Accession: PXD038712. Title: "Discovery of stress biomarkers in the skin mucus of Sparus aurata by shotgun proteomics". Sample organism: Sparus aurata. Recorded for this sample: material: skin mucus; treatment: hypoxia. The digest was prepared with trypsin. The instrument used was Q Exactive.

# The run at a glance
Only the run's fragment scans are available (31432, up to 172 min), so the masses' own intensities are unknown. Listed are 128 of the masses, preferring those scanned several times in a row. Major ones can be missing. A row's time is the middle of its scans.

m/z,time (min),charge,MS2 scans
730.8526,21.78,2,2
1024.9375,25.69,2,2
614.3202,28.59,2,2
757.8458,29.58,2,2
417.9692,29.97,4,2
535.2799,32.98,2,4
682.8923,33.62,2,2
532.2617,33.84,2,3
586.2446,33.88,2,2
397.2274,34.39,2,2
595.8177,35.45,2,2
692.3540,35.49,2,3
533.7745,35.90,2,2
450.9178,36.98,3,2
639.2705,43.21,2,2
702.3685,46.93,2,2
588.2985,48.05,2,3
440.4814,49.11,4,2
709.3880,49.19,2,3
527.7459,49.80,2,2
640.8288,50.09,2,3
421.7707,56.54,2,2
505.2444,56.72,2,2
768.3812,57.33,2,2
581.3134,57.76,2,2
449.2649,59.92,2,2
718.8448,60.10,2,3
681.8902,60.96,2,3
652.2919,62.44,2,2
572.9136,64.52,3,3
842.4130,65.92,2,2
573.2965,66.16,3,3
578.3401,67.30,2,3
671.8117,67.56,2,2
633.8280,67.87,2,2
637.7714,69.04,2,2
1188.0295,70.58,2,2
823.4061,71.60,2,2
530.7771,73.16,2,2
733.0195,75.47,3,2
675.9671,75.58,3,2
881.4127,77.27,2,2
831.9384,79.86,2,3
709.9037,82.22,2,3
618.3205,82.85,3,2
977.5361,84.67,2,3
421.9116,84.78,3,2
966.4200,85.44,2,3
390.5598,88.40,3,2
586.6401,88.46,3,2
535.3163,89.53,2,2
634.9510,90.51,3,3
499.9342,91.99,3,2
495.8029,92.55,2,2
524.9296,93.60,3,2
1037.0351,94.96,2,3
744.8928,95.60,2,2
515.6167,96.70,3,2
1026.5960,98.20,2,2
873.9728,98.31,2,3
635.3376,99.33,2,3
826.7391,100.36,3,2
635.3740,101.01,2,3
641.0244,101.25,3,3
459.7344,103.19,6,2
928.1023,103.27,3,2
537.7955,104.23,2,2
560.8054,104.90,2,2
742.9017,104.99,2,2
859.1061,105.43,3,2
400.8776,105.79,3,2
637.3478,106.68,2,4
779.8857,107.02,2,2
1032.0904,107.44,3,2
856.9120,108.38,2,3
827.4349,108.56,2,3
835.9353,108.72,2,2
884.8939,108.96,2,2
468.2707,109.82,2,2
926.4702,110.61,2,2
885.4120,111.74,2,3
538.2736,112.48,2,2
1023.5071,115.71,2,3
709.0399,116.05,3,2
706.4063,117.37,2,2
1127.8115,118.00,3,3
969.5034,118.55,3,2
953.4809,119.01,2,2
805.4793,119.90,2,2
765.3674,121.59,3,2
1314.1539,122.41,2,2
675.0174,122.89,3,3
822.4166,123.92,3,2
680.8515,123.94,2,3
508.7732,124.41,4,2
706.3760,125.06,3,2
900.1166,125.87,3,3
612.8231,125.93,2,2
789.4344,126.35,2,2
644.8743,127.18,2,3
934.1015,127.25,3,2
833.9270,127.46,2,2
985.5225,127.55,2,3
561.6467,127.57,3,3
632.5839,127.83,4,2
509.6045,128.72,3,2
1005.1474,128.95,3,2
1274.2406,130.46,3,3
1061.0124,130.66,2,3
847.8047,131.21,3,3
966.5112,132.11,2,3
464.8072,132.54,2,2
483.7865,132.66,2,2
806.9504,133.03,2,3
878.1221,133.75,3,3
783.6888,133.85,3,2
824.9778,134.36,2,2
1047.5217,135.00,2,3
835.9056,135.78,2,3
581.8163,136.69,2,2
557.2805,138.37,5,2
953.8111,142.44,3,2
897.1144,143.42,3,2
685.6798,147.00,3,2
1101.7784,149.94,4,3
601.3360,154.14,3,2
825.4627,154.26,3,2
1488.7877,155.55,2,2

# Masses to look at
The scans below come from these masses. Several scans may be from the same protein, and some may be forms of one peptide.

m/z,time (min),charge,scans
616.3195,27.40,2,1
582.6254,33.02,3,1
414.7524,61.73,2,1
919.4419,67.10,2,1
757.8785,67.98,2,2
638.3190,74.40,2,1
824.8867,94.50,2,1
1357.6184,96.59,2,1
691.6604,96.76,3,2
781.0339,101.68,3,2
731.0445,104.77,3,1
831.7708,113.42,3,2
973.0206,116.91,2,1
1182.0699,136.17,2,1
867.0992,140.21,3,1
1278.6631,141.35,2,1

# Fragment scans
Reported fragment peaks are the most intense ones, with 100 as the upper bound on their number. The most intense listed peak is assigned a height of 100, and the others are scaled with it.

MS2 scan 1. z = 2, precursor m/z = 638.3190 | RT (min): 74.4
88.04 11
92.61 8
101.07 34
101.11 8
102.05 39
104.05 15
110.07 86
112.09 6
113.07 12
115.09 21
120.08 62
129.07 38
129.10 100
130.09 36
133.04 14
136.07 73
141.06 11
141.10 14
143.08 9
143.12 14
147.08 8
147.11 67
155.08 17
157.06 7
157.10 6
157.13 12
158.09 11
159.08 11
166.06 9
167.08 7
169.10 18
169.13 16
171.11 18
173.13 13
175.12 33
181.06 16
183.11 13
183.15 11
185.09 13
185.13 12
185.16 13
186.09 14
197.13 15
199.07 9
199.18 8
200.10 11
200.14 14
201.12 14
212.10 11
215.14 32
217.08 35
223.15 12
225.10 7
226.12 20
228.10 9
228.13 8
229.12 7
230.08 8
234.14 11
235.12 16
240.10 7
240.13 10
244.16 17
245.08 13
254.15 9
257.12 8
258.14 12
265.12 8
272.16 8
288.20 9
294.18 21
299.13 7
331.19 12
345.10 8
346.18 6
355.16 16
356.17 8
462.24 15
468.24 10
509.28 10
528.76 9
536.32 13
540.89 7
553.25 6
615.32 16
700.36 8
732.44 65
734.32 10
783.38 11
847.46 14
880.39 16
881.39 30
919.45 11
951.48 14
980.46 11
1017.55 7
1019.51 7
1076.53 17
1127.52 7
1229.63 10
Marked peaks: 175.12 (y1) | 288.20 (y2) | 536.32 (y4) | 732.44 (y6) | 847.46 (y7) | 1019.51 (y9) | 1076.53 (y10) | 129.07 (b2) | 200.10 (b3) | 257.12 (b4) | 158.09 (y1-NH3) | 101.07 (a2) | 88.04 (imm(D)) | 112.09 (imm(R-NH3)) | 120.08 (imm(F))
Proposed peptide: AGAGGDDPVTFIR
Est. probability: 99%
Source protein: Methylthioribose-1-phosphate isomerase (MRI1, A0A671TKU8)

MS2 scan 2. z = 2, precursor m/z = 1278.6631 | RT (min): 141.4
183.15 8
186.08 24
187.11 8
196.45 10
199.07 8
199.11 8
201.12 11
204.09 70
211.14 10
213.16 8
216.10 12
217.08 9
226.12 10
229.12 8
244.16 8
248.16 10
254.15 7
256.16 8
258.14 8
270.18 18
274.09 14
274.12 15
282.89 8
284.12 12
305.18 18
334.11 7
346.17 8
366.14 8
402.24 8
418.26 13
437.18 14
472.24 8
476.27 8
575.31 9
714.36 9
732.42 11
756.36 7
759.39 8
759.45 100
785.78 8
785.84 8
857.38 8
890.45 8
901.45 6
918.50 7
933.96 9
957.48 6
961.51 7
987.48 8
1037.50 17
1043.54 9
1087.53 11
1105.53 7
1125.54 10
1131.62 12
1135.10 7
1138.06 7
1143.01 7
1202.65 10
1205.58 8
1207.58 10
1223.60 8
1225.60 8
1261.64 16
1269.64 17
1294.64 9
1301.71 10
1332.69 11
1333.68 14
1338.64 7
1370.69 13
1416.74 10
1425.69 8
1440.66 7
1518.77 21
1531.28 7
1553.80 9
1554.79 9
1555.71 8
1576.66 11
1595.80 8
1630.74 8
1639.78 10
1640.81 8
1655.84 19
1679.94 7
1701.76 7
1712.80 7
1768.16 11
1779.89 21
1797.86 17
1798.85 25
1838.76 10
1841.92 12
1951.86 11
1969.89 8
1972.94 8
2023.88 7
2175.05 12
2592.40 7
Marked peaks: 402.24 (y3) | 759.45 (y6) | 961.51 (y8) | 1131.62 (y10) | 1202.65 (y11) | 1301.71 (y12) | 1416.74 (y13) | 1553.80 (y14) | 1779.89 (y16) | 890.45 (y16^2+) | 933.96 (y17^2+) | 1087.53 (y20^2+) | 270.18 (b3) | 1425.69 (b14) | 1595.80 (b16) | 1797.86 (b18) | 759.39 (b8-H2O) | 1269.64 (precursor-H2O^2+) | 258.14 (internal ISG) | 1554.79 (y14 13C) | 1798.85 (b18 13C)
Proposed peptide: GLVISGYSPEHDVAGISDPFLQVR
Est. probability: 99%
Source protein: AP-1 complex subunit gamma (AP1G2, A0A671XF13)

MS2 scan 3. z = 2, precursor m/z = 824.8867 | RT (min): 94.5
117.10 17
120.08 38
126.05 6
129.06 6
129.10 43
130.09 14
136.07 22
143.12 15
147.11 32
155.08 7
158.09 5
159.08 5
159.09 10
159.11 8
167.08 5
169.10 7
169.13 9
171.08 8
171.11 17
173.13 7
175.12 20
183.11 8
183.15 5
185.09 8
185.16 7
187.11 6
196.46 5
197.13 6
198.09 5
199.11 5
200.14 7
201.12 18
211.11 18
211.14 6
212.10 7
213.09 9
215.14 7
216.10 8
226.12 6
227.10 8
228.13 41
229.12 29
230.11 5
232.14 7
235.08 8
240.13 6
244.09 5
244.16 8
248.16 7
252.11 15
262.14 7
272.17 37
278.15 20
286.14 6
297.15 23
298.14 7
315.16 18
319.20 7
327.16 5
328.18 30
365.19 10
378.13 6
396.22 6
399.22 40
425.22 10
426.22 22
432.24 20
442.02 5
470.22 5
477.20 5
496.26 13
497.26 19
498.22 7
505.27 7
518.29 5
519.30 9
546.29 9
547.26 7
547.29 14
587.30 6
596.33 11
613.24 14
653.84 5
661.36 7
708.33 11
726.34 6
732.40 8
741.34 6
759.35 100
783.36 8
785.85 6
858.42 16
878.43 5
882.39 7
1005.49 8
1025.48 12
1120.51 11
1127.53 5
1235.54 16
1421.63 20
Marked peaks: 147.11 (y1) | 262.14 (y2) | 432.24 (y4) | 547.26 (y5) | 759.35 (y7) | 858.42 (y8) | 1005.49 (y9) | 1120.51 (y10) | 1235.54 (y11) | 1421.63 (y13) | 228.13 (b2) | 315.16 (b3) | 129.10 (y1-H2O) | 130.09 (y1-NH3) | 741.34 (y7-H2O) | 211.11 (b2-NH3) | 297.15 (b3-H2O) | 298.14 (b3-NH3) | 396.22 (b4-H2O) | 200.14 (a2) | 286.14 (internal DGL) | 378.13 (internal DDF) | 477.20 (internal VDDF) | 498.22 (internal PDDGL) | 613.24 (internal PDDGLD) | 120.08 (imm(F))
Proposed peptide: VQSVDDFVPDDGLDK
Est. probability: 99%
Source protein: RAB, member RAS oncogene family like 6 (RABL6, A0A671V267)

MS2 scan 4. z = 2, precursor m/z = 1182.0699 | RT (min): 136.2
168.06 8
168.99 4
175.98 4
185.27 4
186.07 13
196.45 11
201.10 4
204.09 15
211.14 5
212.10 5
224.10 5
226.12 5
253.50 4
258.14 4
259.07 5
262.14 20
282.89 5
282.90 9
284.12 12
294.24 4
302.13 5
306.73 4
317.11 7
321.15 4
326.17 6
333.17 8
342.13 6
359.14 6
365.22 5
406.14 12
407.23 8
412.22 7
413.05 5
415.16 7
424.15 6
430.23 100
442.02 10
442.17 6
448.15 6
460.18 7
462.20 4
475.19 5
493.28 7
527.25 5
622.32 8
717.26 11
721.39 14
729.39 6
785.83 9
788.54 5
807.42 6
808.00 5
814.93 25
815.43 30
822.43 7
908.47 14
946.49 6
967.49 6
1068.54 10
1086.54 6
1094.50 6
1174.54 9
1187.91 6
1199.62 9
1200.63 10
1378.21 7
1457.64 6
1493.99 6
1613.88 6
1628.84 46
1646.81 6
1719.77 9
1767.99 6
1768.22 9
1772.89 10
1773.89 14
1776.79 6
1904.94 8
Marked peaks: 262.14 (y2) | 333.17 (y3) | 430.23 (y4) | 807.42 (y7) | 908.47 (y8) | 1628.84 (y15) | 814.93 (y15^2+) | 1772.89 (y17) | 359.14 (b3) | 460.18 (b4) | 1719.77 (b16) | 412.22 (y4-H2O) | 442.17 (b4-H2O) | 717.26 (b7-H2O) | 284.12 (internal PAD) | 365.22 (internal PGPL) | 493.28 (internal PGPLQ) | 622.32 (internal PGPLQE) | 815.43 (y15^2+ 13C) | 1773.89 (y17 13C)
Proposed peptide: GDWTMGSPGPLQEVTYTIPADK
Est. probability: 90%
Source protein: Far upstream element-binding protein 3-like (LOC115581238, A0A671TP45)

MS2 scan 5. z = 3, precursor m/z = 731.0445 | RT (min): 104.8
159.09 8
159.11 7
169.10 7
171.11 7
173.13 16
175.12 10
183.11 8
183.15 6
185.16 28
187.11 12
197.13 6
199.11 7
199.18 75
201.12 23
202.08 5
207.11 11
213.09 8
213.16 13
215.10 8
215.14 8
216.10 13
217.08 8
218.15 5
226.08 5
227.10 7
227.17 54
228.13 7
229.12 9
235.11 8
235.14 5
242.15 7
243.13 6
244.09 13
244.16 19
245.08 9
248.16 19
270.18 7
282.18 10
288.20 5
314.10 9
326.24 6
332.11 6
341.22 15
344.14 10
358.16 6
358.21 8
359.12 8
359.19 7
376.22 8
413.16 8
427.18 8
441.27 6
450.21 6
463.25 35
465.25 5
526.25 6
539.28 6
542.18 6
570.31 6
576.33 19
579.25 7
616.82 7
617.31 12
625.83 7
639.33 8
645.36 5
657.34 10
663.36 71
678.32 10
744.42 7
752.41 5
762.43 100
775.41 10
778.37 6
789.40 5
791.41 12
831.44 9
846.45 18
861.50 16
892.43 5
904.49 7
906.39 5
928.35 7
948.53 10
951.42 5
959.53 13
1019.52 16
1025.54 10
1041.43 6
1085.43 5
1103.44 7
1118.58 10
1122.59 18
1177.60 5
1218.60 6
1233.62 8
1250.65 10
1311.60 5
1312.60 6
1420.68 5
Marked peaks: none
Proposed peptide: unknown

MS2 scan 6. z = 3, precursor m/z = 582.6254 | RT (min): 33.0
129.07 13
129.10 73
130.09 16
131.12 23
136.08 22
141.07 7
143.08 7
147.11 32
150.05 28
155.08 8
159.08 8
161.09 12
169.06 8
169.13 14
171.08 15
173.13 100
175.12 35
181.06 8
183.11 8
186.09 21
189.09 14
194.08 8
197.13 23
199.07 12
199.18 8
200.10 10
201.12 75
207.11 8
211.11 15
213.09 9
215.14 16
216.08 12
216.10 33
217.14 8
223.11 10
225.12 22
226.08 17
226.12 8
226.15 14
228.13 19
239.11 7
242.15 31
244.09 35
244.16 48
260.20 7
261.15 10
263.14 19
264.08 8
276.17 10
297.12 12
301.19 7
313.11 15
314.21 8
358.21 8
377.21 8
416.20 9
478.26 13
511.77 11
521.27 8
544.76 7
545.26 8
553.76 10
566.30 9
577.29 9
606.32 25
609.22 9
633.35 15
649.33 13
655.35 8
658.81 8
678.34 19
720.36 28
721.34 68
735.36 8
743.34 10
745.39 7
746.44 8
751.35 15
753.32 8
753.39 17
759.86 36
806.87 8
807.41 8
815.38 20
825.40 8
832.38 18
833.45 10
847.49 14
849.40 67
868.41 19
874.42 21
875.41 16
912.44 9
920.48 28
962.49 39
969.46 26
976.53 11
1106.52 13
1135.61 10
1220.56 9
Marked peaks: 175.12 (y1) | 753.39 (y6) | 868.41 (y7) | 969.46 (y8) | 1106.52 (y9) | 553.76 (y9^2+) | 1220.56 (y10) | 759.86 (y13^2+) | 228.13 (b2) | 649.33 (y5-NH3) | 544.76 (y9-H2O^2+) | 658.81 (y11-NH3^2+) | 751.35 (y13-NH3^2+) | 815.38 (y14-NH3^2+) | 211.11 (b2-NH3) | 136.08 (imm(Y)) | 545.26 (y9-H2O^2+ 13C)
Proposed peptide: VQGQLNHTDSSQYIR
Est. probability: 99%
Source protein: Ecotropic viral integration site 5 (EVI5, A0A671V104)

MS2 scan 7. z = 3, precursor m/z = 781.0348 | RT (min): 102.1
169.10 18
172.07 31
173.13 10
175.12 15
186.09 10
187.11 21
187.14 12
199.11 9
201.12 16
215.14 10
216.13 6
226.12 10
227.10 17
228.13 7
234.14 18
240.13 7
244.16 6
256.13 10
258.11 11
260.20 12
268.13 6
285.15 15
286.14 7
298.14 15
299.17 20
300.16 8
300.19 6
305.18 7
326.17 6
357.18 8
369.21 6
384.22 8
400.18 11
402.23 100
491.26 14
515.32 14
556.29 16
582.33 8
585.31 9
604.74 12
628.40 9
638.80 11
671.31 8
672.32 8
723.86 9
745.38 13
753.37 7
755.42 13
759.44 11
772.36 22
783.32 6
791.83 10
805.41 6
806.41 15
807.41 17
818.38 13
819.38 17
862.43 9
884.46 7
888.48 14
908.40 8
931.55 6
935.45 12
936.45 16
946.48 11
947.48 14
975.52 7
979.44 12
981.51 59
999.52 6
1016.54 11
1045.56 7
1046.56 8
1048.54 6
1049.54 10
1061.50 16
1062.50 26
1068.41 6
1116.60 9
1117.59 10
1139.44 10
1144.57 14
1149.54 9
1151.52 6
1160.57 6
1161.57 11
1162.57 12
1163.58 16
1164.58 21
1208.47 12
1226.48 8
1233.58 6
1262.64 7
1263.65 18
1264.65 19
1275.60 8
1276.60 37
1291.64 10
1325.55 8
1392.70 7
Marked peaks: 234.14 (y2) | 305.18 (y3) | 402.23 (y4) | 515.32 (y5) | 628.40 (y6) | 759.44 (y7) | 888.48 (y8) | 1016.54 (y9) | 172.07 (b2) | 1068.41 (b12) | 1139.44 (b13) | 1226.48 (b14) | 1325.55 (b15) | 791.83 (b17^2+) | 216.13 (y2-H2O) | 384.22 (y4-H2O) | 999.52 (y9-NH3) | 1208.47 (b14-H2O) | 604.74 (b14-H2O^2+) | 783.32 (b17-NH3^2+) | 186.09 (internal GGA) | 256.13 (internal PAS) | 357.18 (internal VQE) | 369.21 (internal IPAS)
Proposed peptide: NGPGFHGDGDGGASVQEMLIPASK
Est. probability: 99%
Source protein: Far upstream element-binding protein 3-like (LOC115581238, A0A671TP45)

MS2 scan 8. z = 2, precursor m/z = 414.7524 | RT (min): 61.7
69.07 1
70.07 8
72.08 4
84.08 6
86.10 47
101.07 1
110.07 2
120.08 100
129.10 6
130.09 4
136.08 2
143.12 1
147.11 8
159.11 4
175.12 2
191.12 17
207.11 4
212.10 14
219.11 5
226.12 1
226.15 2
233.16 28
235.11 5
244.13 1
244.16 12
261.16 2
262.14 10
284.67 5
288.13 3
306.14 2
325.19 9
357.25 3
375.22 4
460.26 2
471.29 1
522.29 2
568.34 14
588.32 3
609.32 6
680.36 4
Marked peaks: 147.11 (y1) | 244.16 (y2) | 357.25 (y3) | 471.29 (y4) | 568.34 (y5) | 284.67 (y5^2+) | 261.16 (b2) | 129.10 (y1-H2O) | 130.09 (y1-NH3) | 226.15 (y2-H2O) | 233.16 (a2) | 212.10 (internal PN) | 325.19 (internal IPN) | 70.07 (imm(P)) | 84.08 (imm(K-NH3)) | 86.10 (imm(L/I)) | 120.08 (imm(F))
Proposed peptide: FIPNLPK
Est. probability: 99%
Source protein: Dipeptidyl peptidase 3 (DPP3, A0A671VN76)

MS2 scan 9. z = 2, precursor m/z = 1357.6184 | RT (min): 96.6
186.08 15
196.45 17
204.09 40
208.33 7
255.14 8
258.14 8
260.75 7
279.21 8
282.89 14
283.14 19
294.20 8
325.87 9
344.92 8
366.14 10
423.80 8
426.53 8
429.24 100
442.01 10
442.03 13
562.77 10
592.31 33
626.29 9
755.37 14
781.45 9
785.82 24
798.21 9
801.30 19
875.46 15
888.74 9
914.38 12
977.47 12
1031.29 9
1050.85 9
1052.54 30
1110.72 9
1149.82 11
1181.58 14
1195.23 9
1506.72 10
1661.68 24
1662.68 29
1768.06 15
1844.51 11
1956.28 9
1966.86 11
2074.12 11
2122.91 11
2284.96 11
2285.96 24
Marked peaks: 429.24 (y4) | 592.31 (y5) | 755.37 (y6) | 1052.54 (y9) | 1181.58 (y10) | 801.30 (b8) | 914.38 (b9) | 1661.68 (b17) | 2284.96 (b22) | 258.14 (y2-NH3) | 283.14 (internal PGQ) | 1662.68 (b17 13C) | 2285.96 (b22 13C)
Proposed peptide: MGGEAMSHLNSSSGSVEPSLYYPGQK with an M+1 precursor
Est. probability: 90%
Source protein: Far upstream element-binding protein 3-like (LOC115581238, A0A671TP45)

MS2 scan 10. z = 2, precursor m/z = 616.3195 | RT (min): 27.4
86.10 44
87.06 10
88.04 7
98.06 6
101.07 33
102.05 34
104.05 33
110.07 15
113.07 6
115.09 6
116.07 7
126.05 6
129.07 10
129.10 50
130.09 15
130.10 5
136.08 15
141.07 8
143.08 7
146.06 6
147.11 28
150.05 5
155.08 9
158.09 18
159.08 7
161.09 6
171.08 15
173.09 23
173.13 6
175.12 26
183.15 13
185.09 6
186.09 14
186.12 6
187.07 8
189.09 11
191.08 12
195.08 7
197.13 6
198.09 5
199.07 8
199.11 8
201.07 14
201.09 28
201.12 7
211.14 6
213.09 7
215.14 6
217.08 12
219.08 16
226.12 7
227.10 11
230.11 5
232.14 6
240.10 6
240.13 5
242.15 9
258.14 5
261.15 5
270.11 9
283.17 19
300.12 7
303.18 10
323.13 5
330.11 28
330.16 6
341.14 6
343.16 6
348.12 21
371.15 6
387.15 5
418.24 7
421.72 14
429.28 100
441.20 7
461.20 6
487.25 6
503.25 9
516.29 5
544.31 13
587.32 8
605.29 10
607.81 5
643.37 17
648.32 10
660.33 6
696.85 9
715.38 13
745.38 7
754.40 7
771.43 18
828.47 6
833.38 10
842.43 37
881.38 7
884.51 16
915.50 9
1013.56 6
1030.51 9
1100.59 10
Marked peaks: 147.11 (y1) | 429.28 (y4) | 544.31 (y5) | 643.37 (y6) | 771.43 (y7) | 884.51 (y8) | 1013.56 (y9) | 1100.59 (y10) | 219.08 (b2) | 348.12 (b3) | 461.20 (b4) | 129.10 (y1-H2O) | 130.09 (y1-NH3) | 754.40 (y7-NH3) | 201.07 (b2-H2O) | 330.11 (b3-H2O) | 191.08 (a2) | 607.81 (precursor-NH3^2+) | 270.11 (internal DPG) | 283.17 (internal PGK) | 330.16 (internal SEL) | 343.16 (internal QVD) | 86.10 (imm(L/I)) | 88.04 (imm(D)) | 101.07 (imm(Q)) | 102.05 (imm(E)) | 104.05 (imm(M))
Proposed peptide: MSELQVDPGKK
Est. probability: 99%
Source protein: threonine--tRNA ligase (TARS1, A0A671XGP8)
Another precursor seems to contribute: AESTPEIAEQR [z=2] - 175.12 (y1) | 201.09 (b2) | 303.18 (y2) | 503.25 (y4) | 745.38 (y6) | 842.43 (y7) | 1030.51 (y9)

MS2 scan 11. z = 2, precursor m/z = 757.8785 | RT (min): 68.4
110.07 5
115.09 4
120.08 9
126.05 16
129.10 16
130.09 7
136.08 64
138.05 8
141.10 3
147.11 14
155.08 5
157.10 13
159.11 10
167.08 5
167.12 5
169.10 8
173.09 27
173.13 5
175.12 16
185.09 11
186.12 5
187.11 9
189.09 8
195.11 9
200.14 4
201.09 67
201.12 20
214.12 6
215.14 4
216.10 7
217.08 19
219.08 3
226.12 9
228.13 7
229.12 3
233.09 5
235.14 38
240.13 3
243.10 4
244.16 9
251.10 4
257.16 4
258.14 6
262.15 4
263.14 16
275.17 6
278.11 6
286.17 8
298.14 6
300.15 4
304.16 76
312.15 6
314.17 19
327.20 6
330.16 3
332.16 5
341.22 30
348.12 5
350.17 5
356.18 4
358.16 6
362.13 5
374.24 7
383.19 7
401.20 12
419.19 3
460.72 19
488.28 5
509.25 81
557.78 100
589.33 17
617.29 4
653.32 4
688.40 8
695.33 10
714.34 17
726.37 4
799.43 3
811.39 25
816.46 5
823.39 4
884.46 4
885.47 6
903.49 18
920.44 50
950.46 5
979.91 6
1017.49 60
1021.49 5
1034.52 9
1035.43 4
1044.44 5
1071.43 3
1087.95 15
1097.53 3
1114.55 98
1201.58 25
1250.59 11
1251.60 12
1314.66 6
Marked peaks: 175.12 (y1) | 304.16 (y2) | 419.19 (y3) | 695.33 (y5) | 823.39 (y6) | 920.44 (y7) | 460.72 (y7^2+) | 1017.49 (y8) | 509.25 (y8^2+) | 1114.55 (y9) | 557.78 (y9^2+) | 1201.58 (y10) | 1314.66 (y11) | 201.09 (b2) | 314.17 (b3) | 401.20 (b4) | 1097.53 (y9-NH3) | 383.19 (b4-H2O) | 173.09 (a2) | 286.17 (a3) | 157.10 (internal SP-CO) | 167.08 (internal SP-H2O) | 167.12 (internal PP-CO) | 173.13 (internal LS-CO) | 185.09 (internal SP) | 195.11 (internal PP) | 201.12 (internal LS) | 226.12 (internal PQ) | 229.12 (internal ID) | 312.15 (internal ELS-H2O) | 330.16 (internal ELS) | 358.16 (internal IDE) | 617.29 (internal PQYID) | 714.34 (internal PPQYID) | 136.08 (imm(Y))
Proposed peptide: AELSPPPQYIDER
Est. probability: 99%
Source protein: threonine--tRNA ligase (TARS1, A0A671XGP8)

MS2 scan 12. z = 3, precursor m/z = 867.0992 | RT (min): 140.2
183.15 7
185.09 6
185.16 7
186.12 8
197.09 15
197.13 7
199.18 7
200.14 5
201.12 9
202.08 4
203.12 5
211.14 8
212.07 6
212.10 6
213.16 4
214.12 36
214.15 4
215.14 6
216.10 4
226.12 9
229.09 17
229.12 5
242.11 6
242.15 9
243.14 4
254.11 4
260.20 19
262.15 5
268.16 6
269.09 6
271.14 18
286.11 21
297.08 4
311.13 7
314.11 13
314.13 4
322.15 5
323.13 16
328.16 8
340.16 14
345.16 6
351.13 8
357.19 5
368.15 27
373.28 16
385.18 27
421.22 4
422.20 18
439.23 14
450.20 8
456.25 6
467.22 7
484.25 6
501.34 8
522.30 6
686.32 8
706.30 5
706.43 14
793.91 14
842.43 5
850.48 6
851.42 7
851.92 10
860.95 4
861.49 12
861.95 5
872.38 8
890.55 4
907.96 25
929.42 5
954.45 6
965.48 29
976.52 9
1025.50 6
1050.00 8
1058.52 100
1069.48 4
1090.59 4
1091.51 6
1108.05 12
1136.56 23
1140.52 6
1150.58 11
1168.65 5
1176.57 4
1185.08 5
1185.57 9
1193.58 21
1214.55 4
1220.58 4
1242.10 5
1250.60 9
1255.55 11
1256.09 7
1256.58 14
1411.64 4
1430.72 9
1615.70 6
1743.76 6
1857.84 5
Marked peaks: 260.20 (y2) | 373.28 (y3) | 501.34 (y4) | 861.49 (y7) | 976.52 (y8) | 1220.58 (y10) | 1430.72 (y12) | 793.91 (y13^2+) | 851.42 (y14^2+) | 907.96 (y15^2+) | 965.48 (y16^2+) | 1058.52 (y17^2+) | 1108.05 (y18^2+) | 1136.56 (y19^2+) | 1193.58 (y20^2+) | 1250.60 (y21^2+) | 214.12 (b2) | 328.16 (b3) | 385.18 (b4) | 484.25 (b5) | 1050.00 (y17-NH3^2+) | 1185.08 (y20-NH3^2+) | 1242.10 (y21-NH3^2+) | 197.09 (b2-NH3) | 311.13 (b3-NH3) | 368.15 (b4-NH3) | 467.22 (b5-NH3) | 186.12 (a2) | 357.19 (a4) | 456.25 (a5) | 183.15 (internal PL-CO) | 201.12 (internal SL) | 211.14 (internal PL) | 214.15 (internal LQ-CO) | 229.09 (internal NN) | 229.12 (internal DL) | 242.15 (internal LQ) | 271.14 (internal NGV) | 286.11 (internal NNG) | 851.92 (y14^2+ 13C) | 1185.57 (y20-NH3^2+ 13C)
Proposed peptide: VNNGVWDLDRPLEDDC[Carbamidomethyl]SLQLLK
Est. probability: 99%
Source protein: threonine--tRNA ligase (TARS1, A0A671XGP8)

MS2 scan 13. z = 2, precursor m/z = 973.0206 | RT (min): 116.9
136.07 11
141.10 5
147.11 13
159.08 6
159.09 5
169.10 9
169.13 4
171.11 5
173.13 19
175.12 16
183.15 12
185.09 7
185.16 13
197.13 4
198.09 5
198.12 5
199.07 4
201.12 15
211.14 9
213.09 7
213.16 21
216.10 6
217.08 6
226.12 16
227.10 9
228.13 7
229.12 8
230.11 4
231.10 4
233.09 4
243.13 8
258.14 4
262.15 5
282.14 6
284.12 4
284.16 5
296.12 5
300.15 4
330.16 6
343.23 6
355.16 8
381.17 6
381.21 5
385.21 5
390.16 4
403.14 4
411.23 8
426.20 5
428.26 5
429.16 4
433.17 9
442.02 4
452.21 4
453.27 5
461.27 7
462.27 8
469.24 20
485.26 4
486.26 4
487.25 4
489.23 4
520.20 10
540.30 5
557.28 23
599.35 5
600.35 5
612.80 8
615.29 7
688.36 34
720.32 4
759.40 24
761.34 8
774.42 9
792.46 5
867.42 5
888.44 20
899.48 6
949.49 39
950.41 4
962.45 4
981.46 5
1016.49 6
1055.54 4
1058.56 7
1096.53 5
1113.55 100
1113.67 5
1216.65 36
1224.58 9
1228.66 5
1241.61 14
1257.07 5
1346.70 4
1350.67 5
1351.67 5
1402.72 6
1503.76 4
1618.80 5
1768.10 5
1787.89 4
Marked peaks: 147.11 (y1) | 461.27 (y4) | 949.49 (y8) | 1216.65 (y11) | 1402.72 (y13) | 1503.76 (y14) | 1618.80 (y15) | 213.16 (b2) | 599.35 (b6) | 185.16 (a2) | 136.07 (imm(Y)) | 600.35 (b6 13C)
Proposed peptide: VLIDTGEPAVPEYVSNLK with an M+1 precursor
Est. probability: 99%
Source protein: Endoribonuclease LACTB2 (LACTB2, A0A671Z1S3)

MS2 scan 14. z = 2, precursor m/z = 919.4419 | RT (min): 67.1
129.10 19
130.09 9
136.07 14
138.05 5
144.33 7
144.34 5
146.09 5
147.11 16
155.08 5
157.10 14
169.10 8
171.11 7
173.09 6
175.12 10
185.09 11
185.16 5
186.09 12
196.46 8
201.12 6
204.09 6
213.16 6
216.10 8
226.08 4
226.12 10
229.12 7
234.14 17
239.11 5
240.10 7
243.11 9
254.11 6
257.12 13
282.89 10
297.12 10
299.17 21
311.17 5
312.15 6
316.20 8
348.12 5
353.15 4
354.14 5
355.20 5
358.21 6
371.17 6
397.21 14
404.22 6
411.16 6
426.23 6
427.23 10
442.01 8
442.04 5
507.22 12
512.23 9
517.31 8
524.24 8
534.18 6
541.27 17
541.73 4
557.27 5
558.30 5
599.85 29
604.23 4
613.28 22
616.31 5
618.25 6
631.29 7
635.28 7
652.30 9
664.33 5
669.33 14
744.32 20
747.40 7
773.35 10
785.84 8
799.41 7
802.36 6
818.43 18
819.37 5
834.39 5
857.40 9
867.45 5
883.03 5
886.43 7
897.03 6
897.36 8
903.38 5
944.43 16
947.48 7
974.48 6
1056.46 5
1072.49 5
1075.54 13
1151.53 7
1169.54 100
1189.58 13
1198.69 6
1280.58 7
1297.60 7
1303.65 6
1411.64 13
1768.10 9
Marked peaks: 147.11 (y1) | 234.14 (y2) | 397.21 (y3) | 512.23 (y4) | 613.28 (y5) | 744.32 (y6) | 857.40 (y7) | 944.43 (y8) | 1072.49 (y9) | 1169.54 (y10) | 1297.60 (y11) | 1411.64 (y12) | 834.39 (y14^2+) | 171.11 (b2) | 299.17 (b3) | 427.23 (b4) | 541.27 (b5) | 669.33 (b6) | 129.10 (y1-H2O) | 130.09 (y1-NH3) | 1151.53 (y10-H2O) | 1280.58 (y11-NH3) | 524.24 (b5-NH3) | 652.30 (b6-NH3) | 348.12 (internal MTD) | 371.17 (internal QQN) | 426.23 (internal PQSL) | 557.27 (internal PQSLM) | 136.07 (imm(Y))
Proposed peptide: LGQQNQPQSLMTDYSK
Est. probability: 99%
Source protein: Far upstream element-binding protein 3-like (LOC115581238, A0A671TP45)

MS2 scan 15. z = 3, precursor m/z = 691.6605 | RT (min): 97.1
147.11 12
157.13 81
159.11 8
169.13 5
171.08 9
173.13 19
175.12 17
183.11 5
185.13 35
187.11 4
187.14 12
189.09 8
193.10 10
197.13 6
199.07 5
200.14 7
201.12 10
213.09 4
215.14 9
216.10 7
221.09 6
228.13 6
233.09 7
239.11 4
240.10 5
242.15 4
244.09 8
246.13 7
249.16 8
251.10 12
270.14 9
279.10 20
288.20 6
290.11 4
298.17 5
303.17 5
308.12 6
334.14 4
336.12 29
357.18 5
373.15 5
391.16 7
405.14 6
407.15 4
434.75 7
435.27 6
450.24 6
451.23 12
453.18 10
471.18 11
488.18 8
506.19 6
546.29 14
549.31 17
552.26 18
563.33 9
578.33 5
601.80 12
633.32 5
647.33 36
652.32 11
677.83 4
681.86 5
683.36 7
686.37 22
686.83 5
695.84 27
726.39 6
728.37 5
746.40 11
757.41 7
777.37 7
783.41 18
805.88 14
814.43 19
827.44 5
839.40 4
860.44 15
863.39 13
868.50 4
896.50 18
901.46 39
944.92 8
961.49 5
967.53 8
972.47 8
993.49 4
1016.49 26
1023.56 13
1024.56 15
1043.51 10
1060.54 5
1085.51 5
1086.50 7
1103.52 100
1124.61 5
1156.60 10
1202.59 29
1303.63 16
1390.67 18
Marked peaks: 175.12 (y1) | 288.20 (y2) | 435.27 (y3) | 549.31 (y4) | 686.37 (y5) | 757.41 (y6) | 814.43 (y7) | 901.46 (y8) | 451.23 (y8^2+) | 1016.49 (y9) | 1103.52 (y10) | 552.26 (y10^2+) | 1202.59 (y11) | 601.80 (y11^2+) | 1303.63 (y12) | 652.32 (y12^2+) | 1390.67 (y13) | 695.84 (y13^2+) | 777.37 (y14^2+) | 805.88 (y15^2+) | 863.39 (y16^2+) | 944.92 (y17^2+) | 185.13 (b2) | 1085.51 (y10-H2O) | 1086.50 (y10-NH3) | 686.83 (y13-H2O^2+) | 157.13 (a2) | 159.11 (internal VS-CO) | 171.08 (internal ST-H2O) | 173.13 (internal TV-CO) | 183.11 (internal TV-H2O) | 187.11 (internal VS) | 189.09 (internal ST) | 193.10 (internal GY-CO) | 201.12 (internal TV) | 216.10 (internal SGA) | 221.09 (internal GY) | 233.09 (internal YS-H2O) | 251.10 (internal YS) | 279.10 (internal YD) | 290.11 (internal GYS-H2O) | 308.12 (internal GYS) | 336.12 (internal YDG)
Proposed peptide: ALYDGYSTVSDSGAHNFLR
Est. probability: 99%
Source protein: Dipeptidyl peptidase 3 (DPP3, A0A671VN76)

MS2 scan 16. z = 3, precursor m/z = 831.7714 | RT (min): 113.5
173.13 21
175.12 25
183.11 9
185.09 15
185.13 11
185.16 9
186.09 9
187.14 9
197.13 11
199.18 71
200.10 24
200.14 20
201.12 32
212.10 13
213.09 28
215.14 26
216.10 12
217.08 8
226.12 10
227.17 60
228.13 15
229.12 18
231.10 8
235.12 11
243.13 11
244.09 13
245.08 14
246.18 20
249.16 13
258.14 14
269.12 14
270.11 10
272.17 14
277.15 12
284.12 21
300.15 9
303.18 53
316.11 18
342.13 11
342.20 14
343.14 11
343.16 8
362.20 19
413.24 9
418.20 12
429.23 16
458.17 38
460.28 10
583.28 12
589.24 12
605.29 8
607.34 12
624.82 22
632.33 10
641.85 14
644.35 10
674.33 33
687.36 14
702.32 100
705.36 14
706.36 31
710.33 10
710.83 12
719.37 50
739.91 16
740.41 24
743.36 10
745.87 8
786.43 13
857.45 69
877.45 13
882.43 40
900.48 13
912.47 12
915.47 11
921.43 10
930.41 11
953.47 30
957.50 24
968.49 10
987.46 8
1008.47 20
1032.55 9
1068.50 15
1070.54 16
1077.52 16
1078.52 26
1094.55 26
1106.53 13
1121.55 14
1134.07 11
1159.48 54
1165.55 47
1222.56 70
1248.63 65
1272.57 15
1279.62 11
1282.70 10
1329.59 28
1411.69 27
Marked peaks: 362.20 (y4) | 605.29 (y6) | 900.48 (y9) | 957.50 (y10) | 1094.55 (y11) | 1248.63 (y13) | 624.82 (y13^2+) | 1411.69 (y14) | 706.36 (y14^2+) | 912.47 (y18^2+) | 1077.52 (y21^2+) | 1134.07 (y22^2+) | 227.17 (b2) | 199.18 (a2)
Proposed peptide: ILLDSQADLIYPGHGPVVQDAGSK
Est. probability: 90%
Source protein: Endoribonuclease LACTB2 (LACTB2, A0A671Z1S3)

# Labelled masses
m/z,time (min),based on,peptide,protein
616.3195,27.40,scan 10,MSELQVDPGKK,TARS1
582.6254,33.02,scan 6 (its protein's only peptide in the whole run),VQGQLNHTDSSQYIR,EVI5 (rests on one peptide)
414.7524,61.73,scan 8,FIPNLPK,DPP3
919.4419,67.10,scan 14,LGQQNQPQSLMTDYSK,Far upstream element-binding protein 3-like (A0A671TP45)
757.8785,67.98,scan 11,AELSPPPQYIDER,TARS1
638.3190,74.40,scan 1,AGAGGDDPVTFIR,MRI1
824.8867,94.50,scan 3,VQSVDDFVPDDGLDK,RABL6
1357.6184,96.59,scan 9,MGGEAMSHLNSSSGSVEPSLYYPGQK with an M+1 precursor,Far upstream element-binding protein 3-like (A0A671TP45)
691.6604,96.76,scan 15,ALYDGYSTVSDSGAHNFLR,DPP3
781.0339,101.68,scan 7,NGPGFHGDGDGGASVQEMLIPASK,Far upstream element-binding protein 3-like (A0A671TP45)
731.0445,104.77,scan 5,unlabelled,-
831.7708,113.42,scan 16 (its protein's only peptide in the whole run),ILLDSQADLIYPGHGPVVQDAGSK,LACTB2 (rests on one peptide)
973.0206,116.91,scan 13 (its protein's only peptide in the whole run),VLIDTGEPAVPEYVSNLK with an M+1 precursor,LACTB2 (rests on one peptide)
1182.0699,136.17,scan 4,GDWTMGSPGPLQEVTYTIPADK,Far upstream element-binding protein 3-like (A0A671TP45)
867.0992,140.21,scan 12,VNNGVWDLDRPLEDDC[Carbamidomethyl]SLQLLK,TARS1
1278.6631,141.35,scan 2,GLVISGYSPEHDVAGISDPFLQVR,AP1G2

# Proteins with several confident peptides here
- Scans 4, 7, 9 and 14: 4 peptides of Far upstream element-binding protein 3-like (LOC115581238, A0A671TP45). These scans cover residues 36-61, 154-177, 346-367 and 503-518 of its 562 residues.
- Scans 8 and 15: 2 peptides of Dipeptidyl peptidase 3 (DPP3, A0A671VN76). These scans cover residues 114-120 and 611-629 of its 699 residues.
- Scans 10, 11 and 12: 3 peptides of threonine--tRNA ligase (TARS1, A0A671XGP8). These scans cover residues 10-20, 43-55 and 120-141 of its 722 residues.
- Scans 13 and 16: 2 peptides of Endoribonuclease LACTB2 (LACTB2, A0A671Z1S3). These scans cover residues 43-60 and 183-206 of its 287 residues.